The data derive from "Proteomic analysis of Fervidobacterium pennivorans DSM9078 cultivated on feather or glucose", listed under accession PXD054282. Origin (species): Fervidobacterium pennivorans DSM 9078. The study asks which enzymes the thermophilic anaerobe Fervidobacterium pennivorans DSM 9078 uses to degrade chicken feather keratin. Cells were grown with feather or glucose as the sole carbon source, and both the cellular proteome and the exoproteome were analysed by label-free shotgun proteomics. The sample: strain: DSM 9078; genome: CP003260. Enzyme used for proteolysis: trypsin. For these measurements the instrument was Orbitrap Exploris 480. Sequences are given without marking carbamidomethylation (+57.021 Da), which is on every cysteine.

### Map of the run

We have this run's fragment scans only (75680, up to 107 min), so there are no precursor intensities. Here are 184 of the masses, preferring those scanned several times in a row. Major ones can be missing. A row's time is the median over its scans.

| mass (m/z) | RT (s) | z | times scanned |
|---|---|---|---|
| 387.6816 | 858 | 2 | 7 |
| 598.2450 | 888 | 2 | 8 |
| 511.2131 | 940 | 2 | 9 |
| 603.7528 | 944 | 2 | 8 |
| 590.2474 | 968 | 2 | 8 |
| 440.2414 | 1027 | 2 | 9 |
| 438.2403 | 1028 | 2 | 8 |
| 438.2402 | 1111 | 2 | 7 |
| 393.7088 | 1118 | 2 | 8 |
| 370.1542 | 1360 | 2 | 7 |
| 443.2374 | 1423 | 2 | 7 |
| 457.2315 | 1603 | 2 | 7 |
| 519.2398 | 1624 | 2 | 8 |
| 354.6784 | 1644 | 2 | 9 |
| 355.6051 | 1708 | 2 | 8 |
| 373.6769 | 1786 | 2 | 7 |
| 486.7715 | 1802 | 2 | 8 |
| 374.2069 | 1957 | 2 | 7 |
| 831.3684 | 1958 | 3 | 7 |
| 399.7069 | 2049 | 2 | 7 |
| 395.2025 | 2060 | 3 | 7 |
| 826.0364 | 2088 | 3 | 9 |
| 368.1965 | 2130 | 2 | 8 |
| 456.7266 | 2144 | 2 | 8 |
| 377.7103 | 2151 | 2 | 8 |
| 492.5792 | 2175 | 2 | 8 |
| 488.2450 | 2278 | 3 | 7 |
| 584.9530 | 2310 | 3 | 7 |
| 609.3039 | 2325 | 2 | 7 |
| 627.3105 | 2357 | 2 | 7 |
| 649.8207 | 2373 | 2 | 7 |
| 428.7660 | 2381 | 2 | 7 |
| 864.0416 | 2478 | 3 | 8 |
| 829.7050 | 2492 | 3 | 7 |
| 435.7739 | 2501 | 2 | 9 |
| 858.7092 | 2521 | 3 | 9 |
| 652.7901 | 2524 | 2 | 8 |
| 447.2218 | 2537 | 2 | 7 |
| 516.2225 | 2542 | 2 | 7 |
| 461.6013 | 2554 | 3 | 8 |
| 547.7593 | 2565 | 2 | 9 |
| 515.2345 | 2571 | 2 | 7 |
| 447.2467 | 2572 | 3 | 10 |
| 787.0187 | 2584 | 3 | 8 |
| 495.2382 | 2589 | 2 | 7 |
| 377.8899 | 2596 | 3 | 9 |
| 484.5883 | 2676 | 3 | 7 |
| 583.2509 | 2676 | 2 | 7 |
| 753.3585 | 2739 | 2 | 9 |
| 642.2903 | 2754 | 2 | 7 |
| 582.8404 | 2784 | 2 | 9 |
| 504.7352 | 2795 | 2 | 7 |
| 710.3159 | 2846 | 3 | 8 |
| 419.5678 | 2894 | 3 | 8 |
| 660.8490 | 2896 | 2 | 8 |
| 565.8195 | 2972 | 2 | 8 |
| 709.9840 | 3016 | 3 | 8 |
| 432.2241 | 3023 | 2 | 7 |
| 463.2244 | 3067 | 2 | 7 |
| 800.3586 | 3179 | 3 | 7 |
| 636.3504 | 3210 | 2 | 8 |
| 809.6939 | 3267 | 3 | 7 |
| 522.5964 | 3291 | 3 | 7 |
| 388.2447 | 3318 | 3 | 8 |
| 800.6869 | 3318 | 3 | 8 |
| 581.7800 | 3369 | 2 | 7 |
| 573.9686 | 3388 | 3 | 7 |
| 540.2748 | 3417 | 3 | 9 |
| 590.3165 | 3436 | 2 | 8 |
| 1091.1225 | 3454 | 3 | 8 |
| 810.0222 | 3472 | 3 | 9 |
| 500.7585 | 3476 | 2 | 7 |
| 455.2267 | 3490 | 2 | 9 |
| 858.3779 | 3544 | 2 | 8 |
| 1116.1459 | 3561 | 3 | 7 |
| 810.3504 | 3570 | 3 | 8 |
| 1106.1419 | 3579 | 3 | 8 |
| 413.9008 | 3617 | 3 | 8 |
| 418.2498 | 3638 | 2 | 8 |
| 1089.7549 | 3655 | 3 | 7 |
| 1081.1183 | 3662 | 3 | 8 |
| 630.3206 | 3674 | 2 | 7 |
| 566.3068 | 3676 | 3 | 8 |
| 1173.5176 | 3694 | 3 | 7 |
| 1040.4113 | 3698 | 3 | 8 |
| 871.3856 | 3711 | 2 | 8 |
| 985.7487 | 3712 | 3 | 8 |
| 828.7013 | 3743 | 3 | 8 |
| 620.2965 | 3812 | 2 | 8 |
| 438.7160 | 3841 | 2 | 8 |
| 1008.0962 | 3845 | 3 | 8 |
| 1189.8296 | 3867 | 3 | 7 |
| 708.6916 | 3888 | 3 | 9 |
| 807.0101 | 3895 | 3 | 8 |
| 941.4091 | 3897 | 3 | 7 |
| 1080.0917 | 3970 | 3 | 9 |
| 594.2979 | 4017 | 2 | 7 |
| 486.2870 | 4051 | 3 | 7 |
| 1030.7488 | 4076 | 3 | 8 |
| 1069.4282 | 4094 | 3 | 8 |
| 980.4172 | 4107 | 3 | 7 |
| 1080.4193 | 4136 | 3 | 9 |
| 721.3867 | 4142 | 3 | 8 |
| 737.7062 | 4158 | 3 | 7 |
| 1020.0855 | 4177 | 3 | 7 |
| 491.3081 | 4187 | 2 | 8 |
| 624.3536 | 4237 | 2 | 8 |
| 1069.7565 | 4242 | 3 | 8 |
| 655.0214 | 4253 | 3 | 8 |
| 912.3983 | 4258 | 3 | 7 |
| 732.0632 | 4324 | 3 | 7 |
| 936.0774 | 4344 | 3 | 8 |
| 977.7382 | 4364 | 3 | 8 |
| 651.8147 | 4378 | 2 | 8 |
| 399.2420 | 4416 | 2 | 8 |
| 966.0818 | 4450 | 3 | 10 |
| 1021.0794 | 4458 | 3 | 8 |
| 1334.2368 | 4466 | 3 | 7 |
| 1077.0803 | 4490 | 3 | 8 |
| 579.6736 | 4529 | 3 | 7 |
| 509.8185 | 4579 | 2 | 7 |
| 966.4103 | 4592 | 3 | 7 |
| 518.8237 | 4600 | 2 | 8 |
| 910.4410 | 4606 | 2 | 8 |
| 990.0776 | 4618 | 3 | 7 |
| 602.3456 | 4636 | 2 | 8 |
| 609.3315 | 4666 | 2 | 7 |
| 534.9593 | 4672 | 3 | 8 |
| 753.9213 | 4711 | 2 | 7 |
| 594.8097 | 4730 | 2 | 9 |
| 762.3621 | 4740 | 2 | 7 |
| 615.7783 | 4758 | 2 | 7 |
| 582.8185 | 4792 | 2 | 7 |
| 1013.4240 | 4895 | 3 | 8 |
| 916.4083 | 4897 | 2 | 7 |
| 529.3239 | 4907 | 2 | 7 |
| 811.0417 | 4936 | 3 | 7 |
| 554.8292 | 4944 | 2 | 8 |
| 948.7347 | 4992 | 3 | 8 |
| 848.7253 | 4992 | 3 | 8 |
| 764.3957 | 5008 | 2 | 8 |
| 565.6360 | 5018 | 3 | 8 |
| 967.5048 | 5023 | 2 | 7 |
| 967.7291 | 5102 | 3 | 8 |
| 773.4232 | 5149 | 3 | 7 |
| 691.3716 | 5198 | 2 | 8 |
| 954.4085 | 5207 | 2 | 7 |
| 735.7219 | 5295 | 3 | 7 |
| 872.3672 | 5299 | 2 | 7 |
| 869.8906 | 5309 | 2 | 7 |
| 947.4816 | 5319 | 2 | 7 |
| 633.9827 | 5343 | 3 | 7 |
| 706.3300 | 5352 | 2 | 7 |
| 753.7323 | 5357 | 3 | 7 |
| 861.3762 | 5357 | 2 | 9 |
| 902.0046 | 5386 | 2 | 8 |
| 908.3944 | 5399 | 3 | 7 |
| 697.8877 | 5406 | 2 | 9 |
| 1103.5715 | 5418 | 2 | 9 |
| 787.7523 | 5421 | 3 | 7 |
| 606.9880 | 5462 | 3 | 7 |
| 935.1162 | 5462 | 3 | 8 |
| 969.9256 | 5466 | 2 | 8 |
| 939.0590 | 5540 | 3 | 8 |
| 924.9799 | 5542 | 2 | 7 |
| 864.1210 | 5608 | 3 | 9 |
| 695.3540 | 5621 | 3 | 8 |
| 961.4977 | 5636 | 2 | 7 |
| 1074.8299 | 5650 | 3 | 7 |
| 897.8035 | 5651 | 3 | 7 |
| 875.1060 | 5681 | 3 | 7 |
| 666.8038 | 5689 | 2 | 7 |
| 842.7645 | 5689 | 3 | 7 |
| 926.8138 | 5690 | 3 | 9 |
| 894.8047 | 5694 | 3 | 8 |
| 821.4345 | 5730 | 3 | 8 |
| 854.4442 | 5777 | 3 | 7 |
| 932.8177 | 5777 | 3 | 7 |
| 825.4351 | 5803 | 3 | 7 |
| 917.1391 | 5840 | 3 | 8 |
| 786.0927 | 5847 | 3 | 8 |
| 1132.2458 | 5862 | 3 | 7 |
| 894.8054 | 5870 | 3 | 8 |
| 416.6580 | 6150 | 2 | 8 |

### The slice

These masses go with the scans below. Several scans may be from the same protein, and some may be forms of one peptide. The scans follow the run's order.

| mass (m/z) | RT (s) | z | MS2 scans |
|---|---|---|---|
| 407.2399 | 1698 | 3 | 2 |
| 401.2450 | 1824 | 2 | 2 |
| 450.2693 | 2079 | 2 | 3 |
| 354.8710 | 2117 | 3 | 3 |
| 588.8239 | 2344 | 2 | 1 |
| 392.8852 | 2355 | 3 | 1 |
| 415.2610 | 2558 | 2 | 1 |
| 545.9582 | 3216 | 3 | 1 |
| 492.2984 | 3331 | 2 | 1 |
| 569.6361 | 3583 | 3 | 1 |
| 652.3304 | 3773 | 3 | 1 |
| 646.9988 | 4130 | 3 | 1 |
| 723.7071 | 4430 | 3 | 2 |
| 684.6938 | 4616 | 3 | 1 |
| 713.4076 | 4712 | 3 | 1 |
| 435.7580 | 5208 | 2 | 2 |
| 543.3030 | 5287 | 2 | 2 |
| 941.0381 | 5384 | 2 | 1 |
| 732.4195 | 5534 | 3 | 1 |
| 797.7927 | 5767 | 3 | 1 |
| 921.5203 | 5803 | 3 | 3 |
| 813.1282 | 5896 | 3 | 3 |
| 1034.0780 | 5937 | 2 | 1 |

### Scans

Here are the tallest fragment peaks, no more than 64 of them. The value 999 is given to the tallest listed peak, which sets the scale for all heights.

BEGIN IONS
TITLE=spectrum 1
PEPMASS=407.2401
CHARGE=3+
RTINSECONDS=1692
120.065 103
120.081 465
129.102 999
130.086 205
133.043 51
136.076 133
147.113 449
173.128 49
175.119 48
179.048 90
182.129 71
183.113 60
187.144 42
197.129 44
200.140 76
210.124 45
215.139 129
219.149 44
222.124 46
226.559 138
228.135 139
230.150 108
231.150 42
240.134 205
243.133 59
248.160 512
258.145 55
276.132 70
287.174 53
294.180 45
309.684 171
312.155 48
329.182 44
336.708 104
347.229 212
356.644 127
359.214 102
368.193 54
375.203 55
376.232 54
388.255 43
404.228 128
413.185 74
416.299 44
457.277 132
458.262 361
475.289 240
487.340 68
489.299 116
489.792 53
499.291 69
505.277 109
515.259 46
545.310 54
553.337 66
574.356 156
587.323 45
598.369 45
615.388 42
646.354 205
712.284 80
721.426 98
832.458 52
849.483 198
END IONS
Peptide call: IEKGAFVQVTK - confident, 99%
Assigned peaks: 129.102 is y(1)-H2O, 248.160 is y(2), 120.081 is imm(F), 147.113 is y(1), 458.262 is y(4)-NH3, 475.289 is y(4), 347.229 is y(3), 646.354 is b(6), 240.134 is internal-EK-H2O, 130.086 is y(1)-NH3, 849.483 is y(8), 574.356 is y(5), 228.135 is internal-VQ, 457.277 is y(4)-H2O, 215.139 is a(2), 404.228 is internal-KGAF, 489.299 is y(9)++, 230.150 is y(2)-H2O, 721.426 is y(6), 200.140 is internal-VQ-CO, 276.132 is internal-GAF, 499.291 is b(5), 243.133 is b(2), 258.145 is internal-EK, 375.203 is internal-FVQ, 832.458 is y(8)-NH3, 329.182 is internal-QVT

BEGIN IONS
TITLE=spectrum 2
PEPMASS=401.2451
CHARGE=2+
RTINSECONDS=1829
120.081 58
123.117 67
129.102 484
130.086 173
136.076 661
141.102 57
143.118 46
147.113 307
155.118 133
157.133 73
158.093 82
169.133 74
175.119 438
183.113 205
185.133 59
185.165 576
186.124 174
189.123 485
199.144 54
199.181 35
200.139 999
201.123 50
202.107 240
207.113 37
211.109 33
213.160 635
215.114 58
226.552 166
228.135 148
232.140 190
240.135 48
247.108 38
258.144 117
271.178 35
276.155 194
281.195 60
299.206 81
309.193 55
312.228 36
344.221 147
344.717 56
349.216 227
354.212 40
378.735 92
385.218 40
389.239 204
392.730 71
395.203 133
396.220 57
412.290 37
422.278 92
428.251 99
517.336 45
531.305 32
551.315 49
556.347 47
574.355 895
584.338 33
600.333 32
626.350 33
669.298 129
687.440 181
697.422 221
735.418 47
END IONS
Peptide call: NLGKIEK - confident, 99%
Assigned peaks: 200.139 is a(2), 574.355 is y(5), 129.102 is y(1)-H2O, 147.113 is y(1), 389.239 is y(3), 276.155 is y(2), 687.440 is y(6), 130.086 is y(1)-NH3, 228.135 is b(2), 344.221 is y(6)++, 258.144 is y(2)-H2O, 428.251 is internal-GKIE, 299.206 is internal-LGK, 392.730 is precursor-NH3++, 396.220 is b(4)-NH3, 556.347 is y(5)-H2O, 517.336 is y(4), 412.290 is internal-LGKI, 211.109 is b(2)-NH3

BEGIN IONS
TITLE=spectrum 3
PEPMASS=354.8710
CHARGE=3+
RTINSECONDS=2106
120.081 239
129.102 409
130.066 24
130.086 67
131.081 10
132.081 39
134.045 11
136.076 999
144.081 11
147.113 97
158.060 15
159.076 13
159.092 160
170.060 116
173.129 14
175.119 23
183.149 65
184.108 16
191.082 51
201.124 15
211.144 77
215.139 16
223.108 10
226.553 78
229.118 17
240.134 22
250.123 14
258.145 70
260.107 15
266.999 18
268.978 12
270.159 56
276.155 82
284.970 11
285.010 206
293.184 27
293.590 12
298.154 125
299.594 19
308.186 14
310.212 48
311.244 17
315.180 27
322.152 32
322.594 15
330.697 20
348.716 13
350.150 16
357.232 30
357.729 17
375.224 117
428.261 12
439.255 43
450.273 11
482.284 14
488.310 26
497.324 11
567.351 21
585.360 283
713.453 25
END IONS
Peptide call: YWKPIVEK - confident, 99%
Assigned peaks: 136.076 is imm(Y), 129.102 is y(1)-H2O, 585.360 is y(5), 159.092 is imm(W), 375.224 is y(3), 147.113 is y(1), 276.155 is y(2), 211.144 is internal-PI, 258.145 is y(2)-H2O, 130.086 is y(1)-NH3, 183.149 is internal-PI-CO, 310.212 is internal-PIV, 439.255 is internal-PIVE, 322.152 is a(2), 357.232 is y(6)++, 315.180 is internal-WK, 293.184 is y(5)++, 488.310 is y(4), 713.453 is y(6), 130.066 is y(2)-NH3++, 567.351 is y(5)-H2O, 229.118 is internal-VE, 350.150 is b(2), 201.124 is internal-VE-CO, 348.716 is y(6)-NH3++, 450.273 is y(7)++

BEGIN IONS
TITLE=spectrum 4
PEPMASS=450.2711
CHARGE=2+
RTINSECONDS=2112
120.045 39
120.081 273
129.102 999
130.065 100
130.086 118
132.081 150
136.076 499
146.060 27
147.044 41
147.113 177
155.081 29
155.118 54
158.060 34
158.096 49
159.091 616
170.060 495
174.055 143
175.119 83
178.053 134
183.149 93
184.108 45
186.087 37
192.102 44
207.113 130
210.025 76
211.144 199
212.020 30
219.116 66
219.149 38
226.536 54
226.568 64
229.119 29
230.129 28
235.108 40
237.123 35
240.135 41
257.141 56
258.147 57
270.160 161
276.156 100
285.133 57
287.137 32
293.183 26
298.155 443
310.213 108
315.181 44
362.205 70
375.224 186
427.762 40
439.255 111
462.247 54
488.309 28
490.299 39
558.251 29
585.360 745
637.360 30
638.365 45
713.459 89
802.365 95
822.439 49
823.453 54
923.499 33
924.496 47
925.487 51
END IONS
Relative to scan 3, this peptide measures about 163.06 Da lighter. The peaks in common include that scan's y(1), y(2), y(3), y(4), y(5), y(5)++ and y(6).
Peptide call: WKPIVEK - confident, 99%
Assigned peaks: 129.102 is y(1)-H2O, 585.360 is y(5), 159.091 is imm(W), 298.155 is b(2)-NH3, 375.224 is y(3), 147.113 is y(1), 130.086 is y(1)-NH3, 439.255 is internal-PIVE, 310.213 is internal-PIV, 276.156 is y(2), 713.459 is y(6), 258.147 is y(2)-H2O, 315.181 is b(2), 488.309 is y(4), 293.183 is y(5)++

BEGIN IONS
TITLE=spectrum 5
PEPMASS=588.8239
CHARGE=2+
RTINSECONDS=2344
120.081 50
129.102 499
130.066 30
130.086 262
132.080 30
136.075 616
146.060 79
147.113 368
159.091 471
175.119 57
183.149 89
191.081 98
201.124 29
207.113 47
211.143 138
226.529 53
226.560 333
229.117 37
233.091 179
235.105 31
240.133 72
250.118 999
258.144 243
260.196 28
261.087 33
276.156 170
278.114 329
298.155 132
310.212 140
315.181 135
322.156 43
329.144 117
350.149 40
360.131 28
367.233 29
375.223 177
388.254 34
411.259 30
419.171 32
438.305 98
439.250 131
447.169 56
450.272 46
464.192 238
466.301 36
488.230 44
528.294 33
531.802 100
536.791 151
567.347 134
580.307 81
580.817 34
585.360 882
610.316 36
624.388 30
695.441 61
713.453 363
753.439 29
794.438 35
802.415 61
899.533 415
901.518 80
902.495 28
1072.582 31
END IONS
Against scan 3, this peptide measures about 114.04 Da heavier. Recurring here: scan 3's y(1), y(2), y(3), y(5), y(6) and y(7)++. Shifted by that mass: that scan's b(2) to 464.192 (b(3) here).
Peptide call: NYWKPIVEK - confident, 99%
Assigned peaks: 250.118 is a(2), 585.360 is y(5), 136.075 is imm(Y), 129.102 is y(1)-H2O, 159.091 is imm(W), 899.533 is y(7), 147.113 is y(1), 713.453 is y(6), 278.114 is b(2), 130.086 is y(1)-NH3, 258.144 is y(2)-H2O, 464.192 is b(3), 375.223 is y(3), 276.156 is y(2), 310.212 is internal-PIV, 211.143 is internal-PI, 315.181 is internal-WK, 567.347 is y(5)-H2O, 531.802 is y(8)++, 438.305 is internal-KPIV, 183.149 is internal-PI-CO, 580.307 is precursor-NH3++, 695.441 is y(6)-H2O, 447.169 is b(3)-NH3, 450.272 is y(7)++, 322.156 is internal-YW-CO, 350.149 is internal-YW, 229.117 is internal-VE, 261.087 is b(2)-NH3, 201.124 is internal-VE-CO

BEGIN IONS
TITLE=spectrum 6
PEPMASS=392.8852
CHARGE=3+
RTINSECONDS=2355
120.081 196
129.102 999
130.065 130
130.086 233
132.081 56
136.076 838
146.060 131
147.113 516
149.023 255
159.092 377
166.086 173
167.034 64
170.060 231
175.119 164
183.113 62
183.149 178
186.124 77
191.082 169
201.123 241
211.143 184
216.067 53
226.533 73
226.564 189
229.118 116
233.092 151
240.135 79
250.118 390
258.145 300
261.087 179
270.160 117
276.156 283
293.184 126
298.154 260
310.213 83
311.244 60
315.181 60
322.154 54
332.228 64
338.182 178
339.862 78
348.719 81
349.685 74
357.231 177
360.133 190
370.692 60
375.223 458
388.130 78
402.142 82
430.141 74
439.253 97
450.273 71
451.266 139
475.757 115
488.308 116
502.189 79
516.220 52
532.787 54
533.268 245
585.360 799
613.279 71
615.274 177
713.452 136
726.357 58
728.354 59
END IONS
Same neutral mass as scan 5, at another charge and at about the same time. Recurring here: that scan's y(1), y(2), y(3), y(5), y(6) and y(7)++.
Peptide call: NYWKPIVEK - confident, 99%
Assigned peaks: 129.102 is y(1)-H2O, 136.076 is imm(Y), 585.360 is y(5), 147.113 is y(1), 375.223 is y(3), 250.118 is a(2), 159.092 is imm(W), 258.145 is y(2)-H2O, 276.156 is y(2), 201.123 is internal-VE-CO, 130.086 is y(1)-NH3, 211.143 is internal-PI, 261.087 is b(2)-NH3, 183.149 is internal-PI-CO, 357.231 is y(6)++, 713.452 is y(6), 293.184 is y(5)++, 488.308 is y(4), 229.118 is internal-VE, 439.253 is internal-PIVE, 310.213 is internal-PIV, 348.719 is y(6)-NH3++, 450.273 is y(7)++, 315.181 is internal-WK

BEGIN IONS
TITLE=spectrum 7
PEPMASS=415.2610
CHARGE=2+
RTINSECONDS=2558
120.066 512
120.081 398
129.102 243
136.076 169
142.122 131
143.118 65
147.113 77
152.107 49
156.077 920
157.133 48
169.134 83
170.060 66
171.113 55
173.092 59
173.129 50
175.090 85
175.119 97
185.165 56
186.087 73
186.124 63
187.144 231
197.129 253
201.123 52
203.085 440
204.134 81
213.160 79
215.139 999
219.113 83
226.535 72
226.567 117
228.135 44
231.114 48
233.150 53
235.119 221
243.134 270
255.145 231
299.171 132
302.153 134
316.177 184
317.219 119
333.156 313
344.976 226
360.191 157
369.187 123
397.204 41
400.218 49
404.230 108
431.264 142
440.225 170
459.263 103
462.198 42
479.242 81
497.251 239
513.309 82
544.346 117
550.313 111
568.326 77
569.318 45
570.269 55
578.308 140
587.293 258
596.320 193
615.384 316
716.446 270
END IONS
Peptide call: ITALNLGK - confident, 99%
Assigned peaks: 215.139 is b(2), 615.384 is y(6), 197.129 is b(2)-H2O, 129.102 is y(1)-H2O, 187.144 is a(2), 431.264 is y(4), 299.171 is internal-ALN, 317.219 is y(3), 544.346 is y(5), 513.309 is b(5), 204.134 is y(2), 147.113 is y(1), 186.124 is y(2)-H2O, 400.218 is internal-TALN

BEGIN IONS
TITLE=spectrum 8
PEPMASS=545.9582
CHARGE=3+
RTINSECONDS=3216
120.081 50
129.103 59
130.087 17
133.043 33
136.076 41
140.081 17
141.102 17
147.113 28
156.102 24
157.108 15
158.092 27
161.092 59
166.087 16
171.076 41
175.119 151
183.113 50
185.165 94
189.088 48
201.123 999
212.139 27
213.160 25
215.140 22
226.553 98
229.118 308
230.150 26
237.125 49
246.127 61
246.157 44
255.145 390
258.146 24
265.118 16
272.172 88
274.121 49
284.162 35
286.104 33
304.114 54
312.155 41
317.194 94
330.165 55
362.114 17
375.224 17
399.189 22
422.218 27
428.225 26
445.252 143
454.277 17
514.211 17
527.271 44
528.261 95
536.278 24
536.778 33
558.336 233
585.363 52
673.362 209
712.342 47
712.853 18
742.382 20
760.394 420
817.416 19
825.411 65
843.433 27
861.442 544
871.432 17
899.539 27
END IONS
Against scan 6, this peptide measures about 459.22 Da heavier. Shared peaks include that scan's y(1), y(3) and y(5).
Peptide call: IVCSNYWKPIVEK - possible, 55%
Assigned peaks: 185.165 is a(2), 129.103 is y(1)-H2O, 585.363 is y(5), 136.076 is imm(Y), 133.043 is imm(C(cam)), 147.113 is y(1), 899.539 is y(7), 213.160 is b(2), 258.146 is y(2)-H2O, 375.224 is y(3), 130.087 is y(1)-NH3

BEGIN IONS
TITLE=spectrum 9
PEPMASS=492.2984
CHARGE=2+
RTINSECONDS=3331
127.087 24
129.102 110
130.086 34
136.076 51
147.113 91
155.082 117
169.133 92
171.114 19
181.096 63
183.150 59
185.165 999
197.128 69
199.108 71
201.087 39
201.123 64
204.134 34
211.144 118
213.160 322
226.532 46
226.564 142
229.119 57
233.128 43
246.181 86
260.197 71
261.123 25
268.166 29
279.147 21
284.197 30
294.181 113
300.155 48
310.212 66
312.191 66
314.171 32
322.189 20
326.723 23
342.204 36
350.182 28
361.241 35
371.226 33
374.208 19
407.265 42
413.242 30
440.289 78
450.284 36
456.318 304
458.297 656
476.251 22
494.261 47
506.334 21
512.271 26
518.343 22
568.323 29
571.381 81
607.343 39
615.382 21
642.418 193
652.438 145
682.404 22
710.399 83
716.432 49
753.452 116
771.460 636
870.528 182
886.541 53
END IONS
Relative to scan 7, this peptide measures about 154.07 Da heavier. The peaks in common include scan 7's y(1), y(2) and y(6).
Peptide call: PGITALNLGK - likely, 80%
Assigned peaks: 155.082 is b(2), 129.102 is y(1)-H2O, 147.113 is y(1), 886.541 is y(9), 716.432 is y(7), 130.086 is y(1)-NH3, 204.134 is y(2), 268.166 is b(3), 127.087 is a(2), 615.382 is y(6)

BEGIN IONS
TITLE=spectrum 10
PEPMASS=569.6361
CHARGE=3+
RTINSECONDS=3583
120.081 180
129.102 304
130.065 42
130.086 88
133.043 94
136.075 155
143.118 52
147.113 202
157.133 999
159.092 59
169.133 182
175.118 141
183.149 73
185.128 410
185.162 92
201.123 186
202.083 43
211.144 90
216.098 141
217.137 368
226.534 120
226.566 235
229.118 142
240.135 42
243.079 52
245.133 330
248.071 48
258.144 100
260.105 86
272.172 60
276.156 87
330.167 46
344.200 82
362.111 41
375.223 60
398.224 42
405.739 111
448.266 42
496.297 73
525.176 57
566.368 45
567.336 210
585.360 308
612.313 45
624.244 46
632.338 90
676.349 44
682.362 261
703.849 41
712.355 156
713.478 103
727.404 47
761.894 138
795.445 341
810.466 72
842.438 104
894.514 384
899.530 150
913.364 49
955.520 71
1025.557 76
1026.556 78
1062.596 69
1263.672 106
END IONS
Against scan 6, the neutral mass is about 530.25 Da heavier. The peaks in common include scan 6's y(1), y(2), y(3) and y(5).
Peptide call: AIVCSNYWKPIVEK - confident, 99%
Assigned peaks: 157.133 is a(2), 185.128 is b(2), 585.360 is y(5), 129.102 is y(1)-H2O, 147.113 is y(1), 712.355 is y(11)++, 136.075 is imm(Y), 899.530 is y(7), 761.894 is y(12)++, 1263.672 is y(10), 258.144 is y(2)-H2O, 133.043 is imm(C(cam)), 632.338 is y(10)++, 130.086 is y(1)-NH3, 276.156 is y(2), 1062.596 is y(8), 375.223 is y(3), 159.092 is imm(W), 525.176 is internal-CSNY, 362.111 is internal-CSN

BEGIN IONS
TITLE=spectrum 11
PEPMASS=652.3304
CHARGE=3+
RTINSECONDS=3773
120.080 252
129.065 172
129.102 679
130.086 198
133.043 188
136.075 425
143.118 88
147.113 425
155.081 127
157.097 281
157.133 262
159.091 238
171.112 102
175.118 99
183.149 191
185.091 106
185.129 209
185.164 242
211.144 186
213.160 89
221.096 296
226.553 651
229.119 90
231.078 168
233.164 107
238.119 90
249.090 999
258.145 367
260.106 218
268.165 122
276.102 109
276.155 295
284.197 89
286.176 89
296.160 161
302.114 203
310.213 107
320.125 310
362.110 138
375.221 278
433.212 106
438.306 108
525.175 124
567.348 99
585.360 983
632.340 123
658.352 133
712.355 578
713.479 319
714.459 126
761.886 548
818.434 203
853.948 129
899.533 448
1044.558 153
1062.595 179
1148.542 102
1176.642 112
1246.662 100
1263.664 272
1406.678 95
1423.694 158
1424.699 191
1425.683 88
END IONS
Against scan 10, the neutral mass is about 248.08 Da heavier. The peaks in common include that scan's y(3), y(5), y(7), y(8), y(10), y(10)++, y(11)++ and y(12)++. Shifted by that mass: that scan's b(2) to 433.212 (b(4) here).
Peptide call: M(ox)TAIVCSNYWKPIVEK - confident, 99%
Assigned peaks: 249.090 is b(2), 585.360 is y(5), 129.102 is y(1)-H2O, 712.355 is y(11)++, 761.886 is y(12)++, 899.533 is y(7), 147.113 is y(1), 136.075 is imm(Y), 258.145 is y(2)-H2O, 320.125 is b(3), 221.096 is a(2), 276.155 is y(2), 375.221 is y(3), 1263.664 is y(10), 157.133 is internal-AI-CO, 185.164 is internal-IV-CO, 159.091 is imm(W), 260.106 is internal-VC, 185.129 is internal-AI, 818.434 is y(13)++, 302.114 is b(3)-H2O, 130.086 is y(1)-NH3, 1424.699 is y(11) iso1, 183.149 is internal-PI-CO, 133.043 is imm(C(cam)), 211.144 is internal-PI, 1062.595 is y(8), 231.078 is b(2)-H2O, 1423.694 is y(11), 362.110 is internal-CSN, 853.948 is y(14)++, 525.175 is internal-CSNY, 632.340 is y(10)++, 268.165 is internal-TAI-H2O, 1176.642 is y(9), 438.306 is internal-KPIV, 310.213 is internal-PIV, 433.212 is b(4), 185.091 is b(2)-CH4SO, 567.348 is y(5)-H2O, 1406.678 is y(11)-NH3, 229.119 is internal-VE, 284.197 is internal-AIV, 213.160 is internal-IV, 286.176 is internal-TAI

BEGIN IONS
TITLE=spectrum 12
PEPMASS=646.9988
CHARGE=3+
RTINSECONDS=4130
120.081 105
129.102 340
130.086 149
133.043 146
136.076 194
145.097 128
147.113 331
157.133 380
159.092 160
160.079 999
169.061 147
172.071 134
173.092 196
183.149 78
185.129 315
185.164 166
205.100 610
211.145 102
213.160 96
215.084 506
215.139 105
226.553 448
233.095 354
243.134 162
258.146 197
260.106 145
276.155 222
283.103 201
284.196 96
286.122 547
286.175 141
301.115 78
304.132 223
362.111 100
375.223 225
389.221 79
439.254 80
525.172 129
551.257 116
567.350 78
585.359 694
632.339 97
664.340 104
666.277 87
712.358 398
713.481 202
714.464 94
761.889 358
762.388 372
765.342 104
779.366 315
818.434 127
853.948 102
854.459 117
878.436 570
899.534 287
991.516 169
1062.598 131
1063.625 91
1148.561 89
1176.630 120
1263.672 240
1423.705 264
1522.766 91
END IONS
Relative to scan 11, the neutral mass is about 15.99 Da lighter. Shared peaks include scan 11's y(9), y(10), y(10)++, y(11), y(11)++, y(12)++, y(13)++ and y(14)++. Moved by the same mass: that scan's b(2) to 233.095, b(3) to 304.132.
Peptide call: MTAIVCSNYWKPIVEK - confident, 99%
Assigned peaks: 585.359 is y(5), 205.100 is a(2), 286.122 is b(3)-H2O, 215.084 is b(2)-H2O, 712.358 is y(11)++, 157.133 is internal-AI-CO, 762.388 is y(12)++ iso1, 761.889 is y(12)++, 233.095 is b(2), 129.102 is y(1)-H2O, 147.113 is y(1), 185.129 is internal-AI, 899.534 is y(7), 1423.705 is y(11), 1263.672 is y(10), 375.223 is y(3), 304.132 is b(3), 276.155 is y(2), 258.146 is y(2)-H2O, 173.092 is internal-TA, 136.076 is imm(Y), 185.164 is internal-IV-CO, 159.092 is imm(W), 130.086 is y(1)-NH3, 133.043 is imm(C(cam)), 260.106 is internal-VC, 286.175 is internal-TAI, 1062.598 is y(8), 525.172 is internal-CSNY, 145.097 is internal-TA-CO, 818.434 is y(13)++, 1176.630 is y(9), 853.948 is y(14)++, 211.145 is internal-PI, 362.111 is internal-CSN, 632.339 is y(10)++, 213.160 is internal-IV, 284.196 is internal-AIV, 1522.766 is y(12), 439.254 is internal-PIVE, 567.350 is y(5)-H2O, 183.149 is internal-PI-CO

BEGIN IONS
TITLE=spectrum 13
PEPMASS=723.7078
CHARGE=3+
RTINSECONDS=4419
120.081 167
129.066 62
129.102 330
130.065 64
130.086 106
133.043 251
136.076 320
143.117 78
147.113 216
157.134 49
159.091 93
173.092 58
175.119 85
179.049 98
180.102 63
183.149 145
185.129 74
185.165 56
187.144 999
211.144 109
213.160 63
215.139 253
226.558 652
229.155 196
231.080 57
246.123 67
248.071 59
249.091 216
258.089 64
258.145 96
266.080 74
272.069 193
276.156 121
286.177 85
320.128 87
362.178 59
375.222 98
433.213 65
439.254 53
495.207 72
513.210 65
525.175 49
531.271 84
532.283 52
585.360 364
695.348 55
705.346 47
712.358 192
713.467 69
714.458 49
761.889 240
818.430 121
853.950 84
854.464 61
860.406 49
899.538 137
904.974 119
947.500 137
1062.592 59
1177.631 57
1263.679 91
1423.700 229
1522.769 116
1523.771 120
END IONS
Against scan 11, this peptide measures about 214.13 Da heavier. The peaks in common include that scan's y(7), y(8), y(10), y(11), y(11)++, y(12)++, y(13)++ and y(14)++.
Peptide call: TLM(ox)TAIVCSNYWKPIVEK - confident, 99%
Assigned peaks: 187.144 is a(2), 585.360 is y(5), 129.102 is y(1)-H2O, 136.076 is imm(Y), 215.139 is b(2), 133.043 is imm(C(cam)), 761.889 is y(12)++, 1423.700 is y(11), 147.113 is y(1), 249.091 is internal-M(ox)T, 712.358 is y(11)++, 183.149 is internal-PI-CO, 899.538 is y(7), 947.500 is b(16)++, 276.156 is y(2), 818.430 is y(13)++, 1523.771 is y(12) iso1, 1522.769 is y(12), 211.144 is internal-PI, 130.086 is y(1)-NH3, 375.222 is y(3), 258.145 is y(2)-H2O, 159.091 is imm(W), 1263.679 is y(10), 320.128 is internal-M(ox)TA, 286.177 is internal-TAI, 853.950 is y(14)++, 185.129 is internal-AI, 713.467 is y(6), 433.213 is internal-LM(ox)TA, 213.160 is internal-IV, 248.071 is internal-CS, 362.178 is b(3), 1062.592 is y(8), 173.092 is internal-TA, 231.080 is internal-M(ox)T-H2O, 185.165 is internal-IV-CO, 439.254 is internal-PIVE, 525.175 is internal-CSNY, 157.134 is internal-AI-CO

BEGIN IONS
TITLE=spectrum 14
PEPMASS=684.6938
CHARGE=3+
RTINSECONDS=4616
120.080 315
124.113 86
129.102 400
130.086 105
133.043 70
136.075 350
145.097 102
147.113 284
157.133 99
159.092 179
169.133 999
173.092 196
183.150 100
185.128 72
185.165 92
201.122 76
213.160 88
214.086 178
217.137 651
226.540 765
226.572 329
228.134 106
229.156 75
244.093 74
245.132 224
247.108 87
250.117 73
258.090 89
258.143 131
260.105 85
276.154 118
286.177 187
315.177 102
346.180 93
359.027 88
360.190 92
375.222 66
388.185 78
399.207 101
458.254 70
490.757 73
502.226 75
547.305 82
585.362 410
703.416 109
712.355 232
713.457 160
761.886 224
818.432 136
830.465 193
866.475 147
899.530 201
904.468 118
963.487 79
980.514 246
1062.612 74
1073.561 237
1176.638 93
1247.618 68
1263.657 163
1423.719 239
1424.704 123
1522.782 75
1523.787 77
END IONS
Compared with scan 12, the neutral mass is about 113.09 Da heavier. The peaks in common include that scan's y(8), y(9), y(10), y(11), y(11)++, y(12), y(12)++ and y(13)++. Moved by the same mass: that scan's b(2) to 346.180 (b(3) here).
Peptide call: LMTAIVCSNYWKPIVEK - confident, 99%
Assigned peaks: 217.137 is a(2), 585.362 is y(5), 129.102 is y(1)-H2O, 136.075 is imm(Y), 147.113 is y(1), 1423.719 is y(11), 712.355 is y(11)++, 761.886 is y(12)++, 245.132 is b(2), 899.530 is y(7), 286.177 is internal-TAI, 159.092 is imm(W), 1263.657 is y(10), 713.457 is y(6), 818.432 is y(13)++, 258.143 is y(2)-H2O, 276.154 is y(2), 904.468 is y(15)++, 130.086 is y(1)-NH3, 399.207 is b(4)-H2O, 1176.638 is y(9), 346.180 is b(3), 1523.787 is y(12) iso1, 1522.782 is y(12), 1062.612 is y(8), 133.043 is imm(C(cam)), 375.222 is y(3)

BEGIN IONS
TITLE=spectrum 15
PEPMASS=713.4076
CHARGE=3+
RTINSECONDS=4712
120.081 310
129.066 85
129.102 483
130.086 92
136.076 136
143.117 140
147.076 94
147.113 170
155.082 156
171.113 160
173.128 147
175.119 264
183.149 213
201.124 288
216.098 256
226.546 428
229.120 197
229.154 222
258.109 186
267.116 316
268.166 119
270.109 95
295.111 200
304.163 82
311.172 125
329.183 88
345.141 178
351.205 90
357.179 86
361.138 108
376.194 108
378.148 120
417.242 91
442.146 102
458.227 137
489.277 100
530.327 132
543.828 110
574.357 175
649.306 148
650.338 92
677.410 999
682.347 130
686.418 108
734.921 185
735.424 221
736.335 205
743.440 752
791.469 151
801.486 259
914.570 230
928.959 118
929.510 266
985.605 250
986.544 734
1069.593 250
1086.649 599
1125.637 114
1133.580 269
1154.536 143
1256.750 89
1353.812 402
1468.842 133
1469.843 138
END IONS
Peptide call: LSQEVIDPGITALNLGKIEK - confident, 99%
Assigned peaks: 677.410 is y(13)++, 1086.649 is y(10), 129.102 is y(1)-H2O, 1353.812 is y(13), 201.124 is b(2), 801.486 is y(7), 985.605 is y(9), 914.570 is y(8), 735.424 is y(14)++ iso1, 734.921 is y(14)++, 345.141 is internal-SQE, 574.357 is y(5), 147.113 is y(1), 791.469 is y(15)++, 173.128 is a(2), 1469.843 is y(14) iso1, 458.227 is b(4), 1468.842 is y(14), 311.172 is b(3)-H2O, 268.166 is internal-PGI, 543.828 is y(10)++, 270.109 is internal-DPG, 130.086 is y(1)-NH3, 1256.750 is y(12), 329.183 is b(3), 357.179 is internal-QEV

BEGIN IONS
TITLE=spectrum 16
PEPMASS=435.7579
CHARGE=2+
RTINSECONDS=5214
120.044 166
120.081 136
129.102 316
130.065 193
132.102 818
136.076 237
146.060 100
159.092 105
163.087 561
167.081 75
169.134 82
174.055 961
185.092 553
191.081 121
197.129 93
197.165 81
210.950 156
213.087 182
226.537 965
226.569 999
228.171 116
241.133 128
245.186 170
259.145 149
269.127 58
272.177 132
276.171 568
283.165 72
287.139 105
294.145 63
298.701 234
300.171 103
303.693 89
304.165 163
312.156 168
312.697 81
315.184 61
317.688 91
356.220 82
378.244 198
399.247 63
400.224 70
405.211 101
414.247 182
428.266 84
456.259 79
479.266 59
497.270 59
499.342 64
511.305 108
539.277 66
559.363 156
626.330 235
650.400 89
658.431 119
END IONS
Peptide call: DPVKWLL - probable, 95%
Assigned peaks: 132.102 is y(1), 185.092 is a(2), 626.330 is b(5), 378.244 is y(6)++, 414.247 is internal-VKW, 213.087 is b(2), 245.186 is y(2), 312.156 is b(3), 559.363 is y(4), 658.431 is y(5), 511.305 is internal-PVKW, 159.092 is imm(W), 428.266 is internal-KWL, 294.145 is b(3)-H2O

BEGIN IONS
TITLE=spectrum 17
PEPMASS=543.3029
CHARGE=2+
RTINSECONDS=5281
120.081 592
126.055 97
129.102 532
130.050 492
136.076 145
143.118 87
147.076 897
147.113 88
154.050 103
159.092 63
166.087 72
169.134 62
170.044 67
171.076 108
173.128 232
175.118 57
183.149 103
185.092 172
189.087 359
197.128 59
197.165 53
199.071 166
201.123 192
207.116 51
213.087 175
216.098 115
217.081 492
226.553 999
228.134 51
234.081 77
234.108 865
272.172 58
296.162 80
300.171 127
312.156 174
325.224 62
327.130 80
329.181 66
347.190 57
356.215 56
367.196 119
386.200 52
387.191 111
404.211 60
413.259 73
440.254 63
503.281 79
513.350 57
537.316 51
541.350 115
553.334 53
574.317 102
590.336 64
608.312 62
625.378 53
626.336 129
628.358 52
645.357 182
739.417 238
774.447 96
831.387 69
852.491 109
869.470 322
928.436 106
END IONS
Against scan 16, the neutral mass is about 215.09 Da heavier. The peaks in common include that scan's b(2), b(3) and b(5). Shifted by that mass: scan 16's y(1) to 347.190 (y(3) here), y(4) to 774.447 (y(6) here).
Peptide call: DPVKWLLSQ - confident, 99%
Assigned peaks: 147.076 is y(1), 234.108 is y(2), 130.050 is y(1)-NH3, 217.081 is y(2)-NH3, 739.417 is b(6), 213.087 is b(2), 312.156 is b(3), 185.092 is a(2), 626.336 is b(5), 216.098 is y(2)-H2O, 541.350 is internal-KWLL, 852.491 is b(7), 774.447 is y(6), 329.181 is y(3)-H2O, 440.254 is b(4), 159.092 is imm(W), 325.224 is internal-PVK, 608.312 is b(5)-H2O, 347.190 is y(3), 628.358 is y(5)-H2O

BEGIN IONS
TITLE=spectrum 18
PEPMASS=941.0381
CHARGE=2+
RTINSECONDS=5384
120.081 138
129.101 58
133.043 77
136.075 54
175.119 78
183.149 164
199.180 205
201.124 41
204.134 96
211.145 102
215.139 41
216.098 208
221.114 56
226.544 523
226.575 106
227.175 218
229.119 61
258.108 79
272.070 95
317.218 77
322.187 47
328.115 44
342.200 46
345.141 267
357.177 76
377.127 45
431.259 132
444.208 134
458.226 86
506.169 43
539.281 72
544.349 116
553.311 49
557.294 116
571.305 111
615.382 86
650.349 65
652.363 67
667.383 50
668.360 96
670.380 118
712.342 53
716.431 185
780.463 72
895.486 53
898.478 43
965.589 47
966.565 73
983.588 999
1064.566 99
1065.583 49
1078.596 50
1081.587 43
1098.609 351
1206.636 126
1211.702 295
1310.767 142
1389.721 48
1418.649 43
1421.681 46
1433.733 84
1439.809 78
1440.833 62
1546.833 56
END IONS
Against scan 7, this peptide measures about 1051.55 Da heavier. Recurring here: that scan's y(2), y(3), y(4), y(5) and y(6).
Peptide call: LLSQEVIDPGITALNLGK - confident, 99%
Assigned peaks: 983.588 is y(10), 1098.609 is y(11), 1211.702 is y(12), 345.141 is internal-SQE, 227.175 is b(2), 216.098 is internal-SQ, 199.180 is a(2), 716.431 is y(7), 1310.767 is y(13), 444.208 is internal-SQEV, 431.259 is y(4), 670.380 is b(6), 544.349 is y(5), 571.305 is b(5), 204.134 is y(2), 458.226 is internal-LSQE, 615.382 is y(6), 258.108 is internal-QE, 1439.809 is y(14), 317.218 is y(3), 357.177 is internal-QEV, 966.565 is y(10)-NH3, 652.363 is b(6)-H2O, 229.119 is internal-EV, 129.101 is y(1)-H2O, 1546.833 is b(15)-H2O, 965.589 is y(10)-H2O, 342.200 is internal-EVI, 898.478 is b(8), 1081.587 is y(11)-NH3, 215.139 is internal-IT, 201.124 is internal-LS

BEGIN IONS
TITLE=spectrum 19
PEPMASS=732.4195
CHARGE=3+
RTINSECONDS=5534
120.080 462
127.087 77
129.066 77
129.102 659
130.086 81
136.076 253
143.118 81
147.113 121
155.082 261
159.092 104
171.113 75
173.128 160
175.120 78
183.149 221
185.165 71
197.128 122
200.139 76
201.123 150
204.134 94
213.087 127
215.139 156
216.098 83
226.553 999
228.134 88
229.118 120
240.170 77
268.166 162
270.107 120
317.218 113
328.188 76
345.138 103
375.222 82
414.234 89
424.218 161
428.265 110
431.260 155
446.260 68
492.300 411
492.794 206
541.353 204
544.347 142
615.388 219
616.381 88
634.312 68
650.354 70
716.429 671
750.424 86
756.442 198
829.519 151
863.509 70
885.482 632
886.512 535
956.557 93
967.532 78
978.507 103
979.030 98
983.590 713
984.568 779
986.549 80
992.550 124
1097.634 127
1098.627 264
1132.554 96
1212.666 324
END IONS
Relative to scan 18, this peptide measures about 314.18 Da heavier. Shared peaks include scan 18's y(2), y(3), y(4), y(5), y(6), y(7), y(10) and y(11). Moved by the same mass: scan 18's b(2) to 541.353 (b(4) here), b(5) to 885.482 (b(7) here), b(6) to 984.568 (b(8) here), b(8) to 1212.666 (b(10) here).
Peptide call: KWLLSQEVIDPGITALNLGK - confident, 99%
Assigned peaks: 984.568 is b(8), 983.590 is y(10), 716.429 is y(7), 129.102 is y(1)-H2O, 885.482 is b(7), 492.300 is y(10)++, 1212.666 is b(10), 1098.627 is y(11), 155.082 is internal-PG, 615.388 is y(6), 541.353 is b(4), 756.442 is b(6), 268.166 is internal-PGI, 173.128 is internal-LS-CO, 215.139 is internal-IT, 431.260 is y(4), 829.519 is y(8), 201.123 is internal-LS, 544.347 is y(5), 213.087 is internal-DP, 1097.634 is b(9), 197.128 is internal-IT-H2O, 147.113 is y(1), 270.107 is internal-DPG, 229.118 is internal-EV, 317.218 is y(3), 428.265 is b(3), 159.092 is imm(W), 204.134 is y(2), 956.557 is a(8), 414.234 is y(4)-NH3, 228.134 is internal-LN, 216.098 is internal-SQ, 143.118 is internal-GI-CO, 130.086 is y(1)-NH3, 967.532 is b(8)-NH3, 127.087 is internal-PG-CO, 200.139 is internal-LN-CO, 328.188 is internal-VID, 171.113 is internal-GI

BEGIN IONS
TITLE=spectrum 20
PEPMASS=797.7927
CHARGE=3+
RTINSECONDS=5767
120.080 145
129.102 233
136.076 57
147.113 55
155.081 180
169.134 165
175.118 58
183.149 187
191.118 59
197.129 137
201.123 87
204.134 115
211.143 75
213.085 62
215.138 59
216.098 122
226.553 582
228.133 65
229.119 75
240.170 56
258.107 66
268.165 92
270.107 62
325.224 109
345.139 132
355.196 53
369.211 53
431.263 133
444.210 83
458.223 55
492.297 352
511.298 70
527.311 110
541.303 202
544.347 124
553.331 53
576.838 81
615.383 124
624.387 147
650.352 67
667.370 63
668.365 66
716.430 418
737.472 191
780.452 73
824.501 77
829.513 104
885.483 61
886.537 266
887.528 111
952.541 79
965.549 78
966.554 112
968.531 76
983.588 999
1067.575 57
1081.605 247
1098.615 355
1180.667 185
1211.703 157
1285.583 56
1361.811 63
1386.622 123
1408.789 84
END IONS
Compared with scan 19, the neutral mass is about 196.12 Da heavier. The peaks in common include scan 19's y(4), y(5), y(6), y(7), y(8), y(10), y(10)++ and y(11). Shifted by that mass: that scan's b(3) to 624.387 (b(5) here), b(4) to 737.472 (b(6) here), b(7) to 1081.605 (b(9) here), b(8) to 1180.667 (b(10) here), b(10) to 1408.789 (b(12) here).
Peptide call: PVKWLLSQEVIDPGITALNLGK - confident, 99%
Assigned peaks: 983.588 is y(10), 716.430 is y(7), 1098.615 is y(11), 492.297 is y(10)++, 886.537 is y(9), 1081.605 is b(9), 129.102 is y(1)-H2O, 541.303 is b(9)++, 737.472 is b(6), 1180.667 is b(10), 155.081 is internal-PG, 169.134 is a(2), 1211.703 is y(12), 624.387 is b(5), 197.129 is b(2), 431.263 is y(4), 345.139 is internal-SQE, 615.383 is y(6), 544.347 is y(5), 216.098 is internal-SQ, 204.134 is y(2), 966.554 is y(10)-NH3, 325.224 is b(3), 829.513 is y(8), 268.165 is internal-PGI, 201.123 is internal-LS, 1408.789 is b(12), 444.210 is internal-SQEV, 824.501 is b(7), 229.119 is internal-EV, 511.298 is b(4), 258.107 is internal-QE, 228.133 is internal-LN, 270.107 is internal-DPG, 213.085 is internal-DP, 215.138 is internal-IT, 147.113 is y(1), 458.223 is internal-LSQE, 553.331 is internal-PGITAL, 369.211 is internal-PGIT

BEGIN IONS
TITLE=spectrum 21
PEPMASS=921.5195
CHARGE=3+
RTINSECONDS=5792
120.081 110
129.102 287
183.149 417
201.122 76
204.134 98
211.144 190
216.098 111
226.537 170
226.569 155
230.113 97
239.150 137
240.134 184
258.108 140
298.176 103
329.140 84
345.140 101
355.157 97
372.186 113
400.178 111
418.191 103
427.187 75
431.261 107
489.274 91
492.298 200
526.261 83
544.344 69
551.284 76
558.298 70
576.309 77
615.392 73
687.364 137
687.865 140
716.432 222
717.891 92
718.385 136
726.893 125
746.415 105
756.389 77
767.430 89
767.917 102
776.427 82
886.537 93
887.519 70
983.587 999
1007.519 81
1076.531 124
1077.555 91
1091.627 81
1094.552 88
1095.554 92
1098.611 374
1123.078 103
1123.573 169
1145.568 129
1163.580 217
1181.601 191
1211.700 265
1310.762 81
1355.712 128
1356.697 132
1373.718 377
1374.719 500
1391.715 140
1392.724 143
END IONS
Compared with scan 20, this peptide measures about 371.18 Da heavier. The peaks in common include that scan's y(4), y(5), y(7), y(9), y(10), y(10)++, y(11) and y(12). Shifted by that mass, divided by the ion's charge: that scan's b(9)++ to 726.893 (b(12)++ here).
Peptide call: QKDPVKWLLSQEVIDPGITALNLGK - probable, 90%
Assigned peaks: 983.587 is y(10), 1098.611 is y(11), 129.102 is y(1)-H2O, 1211.700 is y(12), 716.432 is y(7), 492.298 is y(10)++, 240.134 is b(2)-NH3, 258.108 is internal-QE, 239.150 is b(2)-H2O, 718.385 is b(12)-NH3++, 726.893 is b(12)++, 372.186 is b(3), 216.098 is internal-SQ, 120.081 is b(2)-H2O++, 431.261 is y(4), 767.917 is b(13)-NH3++, 345.140 is internal-SQE, 204.134 is y(2), 355.157 is b(3)-NH3, 230.113 is internal-QE-CO, 886.537 is y(9), 717.891 is b(12)-H2O++, 489.274 is b(8)-H2O++, 767.430 is b(13)-H2O++, 776.427 is b(13)++, 1310.762 is y(13), 1091.627 is b(9)-NH3, 201.122 is internal-LS, 551.284 is b(5)-NH3, 544.344 is y(5)

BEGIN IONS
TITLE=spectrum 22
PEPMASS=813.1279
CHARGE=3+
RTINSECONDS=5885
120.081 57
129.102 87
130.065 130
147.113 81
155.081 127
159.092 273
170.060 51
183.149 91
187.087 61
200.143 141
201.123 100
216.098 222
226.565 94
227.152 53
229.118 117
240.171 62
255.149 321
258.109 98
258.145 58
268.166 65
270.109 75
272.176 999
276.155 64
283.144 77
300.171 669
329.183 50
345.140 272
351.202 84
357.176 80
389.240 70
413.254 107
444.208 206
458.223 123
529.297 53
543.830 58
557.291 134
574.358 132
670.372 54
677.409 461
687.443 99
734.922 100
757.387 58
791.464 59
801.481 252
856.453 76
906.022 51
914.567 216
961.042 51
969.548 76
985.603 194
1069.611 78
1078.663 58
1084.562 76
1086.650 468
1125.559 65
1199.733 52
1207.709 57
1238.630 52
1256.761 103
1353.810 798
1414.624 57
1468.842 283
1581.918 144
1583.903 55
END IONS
Compared with scan 15, the neutral mass is about 299.16 Da heavier. The peaks in common include that scan's y(10), y(10)++, y(12), y(13), y(13)++, y(14), y(14)++ and y(15)++. Moved by the same mass: scan 15's b(4) to 757.387 (b(6) here).
Peptide call: WLLSQEVIDPGITALNLGKIEK - confident, 99%
Assigned peaks: 272.176 is a(2), 1353.810 is y(13), 300.171 is b(2), 1086.650 is y(10), 677.409 is y(13)++, 1468.842 is y(14), 159.092 is imm(W), 345.140 is internal-SQE, 801.481 is y(7), 216.098 is internal-SQ, 914.567 is y(8), 444.208 is internal-SQEV, 985.603 is y(9), 1581.918 is y(15), 574.358 is y(5), 155.081 is internal-PG, 458.223 is internal-LSQE, 229.118 is internal-EV, 413.254 is b(3), 1256.761 is y(12), 201.123 is internal-LS, 734.922 is y(14)++, 687.443 is y(6), 258.109 is internal-QE, 129.102 is y(1)-H2O, 147.113 is y(1), 357.176 is internal-QEV, 1069.611 is y(20)++, 856.453 is b(7), 969.548 is b(8), 1084.562 is b(9), 270.109 is internal-DPG, 389.240 is y(3), 268.166 is internal-PGI, 276.155 is y(2), 791.464 is y(15)++, 258.145 is y(2)-H2O, 543.830 is y(10)++, 757.387 is b(6), 1238.630 is b(11), 1199.733 is y(11), 961.042 is y(18)-NH3++, 329.183 is internal-LSQ

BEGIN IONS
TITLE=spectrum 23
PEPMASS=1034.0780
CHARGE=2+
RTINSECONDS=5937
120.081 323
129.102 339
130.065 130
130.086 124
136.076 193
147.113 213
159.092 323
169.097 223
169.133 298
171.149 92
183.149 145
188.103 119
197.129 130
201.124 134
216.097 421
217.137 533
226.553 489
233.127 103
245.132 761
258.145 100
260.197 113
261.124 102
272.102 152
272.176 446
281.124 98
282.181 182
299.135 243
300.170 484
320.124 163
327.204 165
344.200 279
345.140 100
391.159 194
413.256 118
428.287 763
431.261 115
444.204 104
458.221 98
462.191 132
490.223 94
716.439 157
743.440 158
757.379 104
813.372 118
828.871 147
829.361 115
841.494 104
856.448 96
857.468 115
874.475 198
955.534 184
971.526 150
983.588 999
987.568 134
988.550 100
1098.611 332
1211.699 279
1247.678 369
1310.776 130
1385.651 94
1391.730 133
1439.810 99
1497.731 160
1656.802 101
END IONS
Relative to scan 19, this peptide measures about 128.10 Da lighter. The peaks in common include that scan's y(1), y(4), y(7), y(10) and y(11). Moved by the same mass: scan 19's b(3) to 300.170 (b(2) here), b(4) to 413.256 (b(3) here), b(7) to 757.379 (b(6) here).
Peptide call: WLLSQEVIDPGITALNLGK - confident, 98%
Assigned peaks: 983.588 is y(10), 300.170 is b(2), 272.176 is a(2), 129.102 is y(1)-H2O, 1098.611 is y(11), 159.092 is imm(W), 1211.699 is y(12), 147.113 is y(1), 716.439 is y(7), 1310.776 is y(13), 130.086 is y(1)-NH3, 413.256 is b(3), 431.261 is y(4), 757.379 is b(6), 345.140 is internal-SQE, 1439.810 is y(14), 458.221 is internal-LSQE, 856.448 is b(7)

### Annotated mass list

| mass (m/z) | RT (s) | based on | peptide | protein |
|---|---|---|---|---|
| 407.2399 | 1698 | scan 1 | IEKGAFVQVTK | ABC-type dipeptide transport system, periplasmic component (H9UDD8) |
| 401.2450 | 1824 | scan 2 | NLGKIEK | ABC-type dipeptide transport system, periplasmic component (H9UDD8) |
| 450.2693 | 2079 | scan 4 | WKPIVEK | ABC-type dipeptide transport system, periplasmic component (H9UDD8) |
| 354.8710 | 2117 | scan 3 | YWKPIVEK | ABC-type dipeptide transport system, periplasmic component (H9UDD8) |
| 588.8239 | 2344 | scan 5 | NYWKPIVEK | ABC-type dipeptide transport system, periplasmic component (H9UDD8) |
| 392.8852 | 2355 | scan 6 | NYWKPIVEK | ABC-type dipeptide transport system, periplasmic component (H9UDD8) |
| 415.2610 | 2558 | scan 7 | ITALNLGK | ABC-type dipeptide transport system, periplasmic component (H9UDD8) |
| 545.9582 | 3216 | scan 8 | IVCSNYWKPIVEK (uncertain) | ABC-type dipeptide transport system, periplasmic component (H9UDD8), if the peptide is right |
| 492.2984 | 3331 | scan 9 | PGITALNLGK (uncertain) | ABC-type dipeptide transport system, periplasmic component (H9UDD8), if the peptide is right |
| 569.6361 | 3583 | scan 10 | AIVCSNYWKPIVEK | ABC-type dipeptide transport system, periplasmic component (H9UDD8) |
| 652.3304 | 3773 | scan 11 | M(ox)TAIVCSNYWKPIVEK | ABC-type dipeptide transport system, periplasmic component (H9UDD8) |
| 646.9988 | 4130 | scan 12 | MTAIVCSNYWKPIVEK | ABC-type dipeptide transport system, periplasmic component (H9UDD8) |
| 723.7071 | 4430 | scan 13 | TLM(ox)TAIVCSNYWKPIVEK | ABC-type dipeptide transport system, periplasmic component (H9UDD8) |
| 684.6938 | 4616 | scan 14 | LMTAIVCSNYWKPIVEK | ABC-type dipeptide transport system, periplasmic component (H9UDD8) |
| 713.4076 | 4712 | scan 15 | LSQEVIDPGITALNLGKIEK | ABC-type dipeptide transport system, periplasmic component (H9UDD8) |
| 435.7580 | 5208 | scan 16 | DPVKWLL | ABC-type dipeptide transport system, periplasmic component (H9UDD8) |
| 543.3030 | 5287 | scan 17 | DPVKWLLSQ | ABC-type dipeptide transport system, periplasmic component (H9UDD8) |
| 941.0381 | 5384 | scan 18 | LLSQEVIDPGITALNLGK | ABC-type dipeptide transport system, periplasmic component (H9UDD8) |
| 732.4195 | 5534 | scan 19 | KWLLSQEVIDPGITALNLGK | ABC-type dipeptide transport system, periplasmic component (H9UDD8) |
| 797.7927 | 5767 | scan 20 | PVKWLLSQEVIDPGITALNLGK | ABC-type dipeptide transport system, periplasmic component (H9UDD8) |
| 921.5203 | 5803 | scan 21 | QKDPVKWLLSQEVIDPGITALNLGK | ABC-type dipeptide transport system, periplasmic component (H9UDD8) |
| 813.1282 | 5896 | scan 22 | WLLSQEVIDPGITALNLGKIEK | ABC-type dipeptide transport system, periplasmic component (H9UDD8) |
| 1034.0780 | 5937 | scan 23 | WLLSQEVIDPGITALNLGK | ABC-type dipeptide transport system, periplasmic component (H9UDD8) |

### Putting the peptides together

- Scans 1, 2, 3, 4, 5, 6, 7, 10, 11, 12, 13, 14, 15, 16, 17, 18, 19, 20, 21, 22 and 23: 19 peptides of ABC-type dipeptide transport system, periplasmic component (Ferpe_1462, H9UDD8). These scans cover residues 157-174 and 178-213 of its 604 residues. Scans 8 and 9 may belong here too.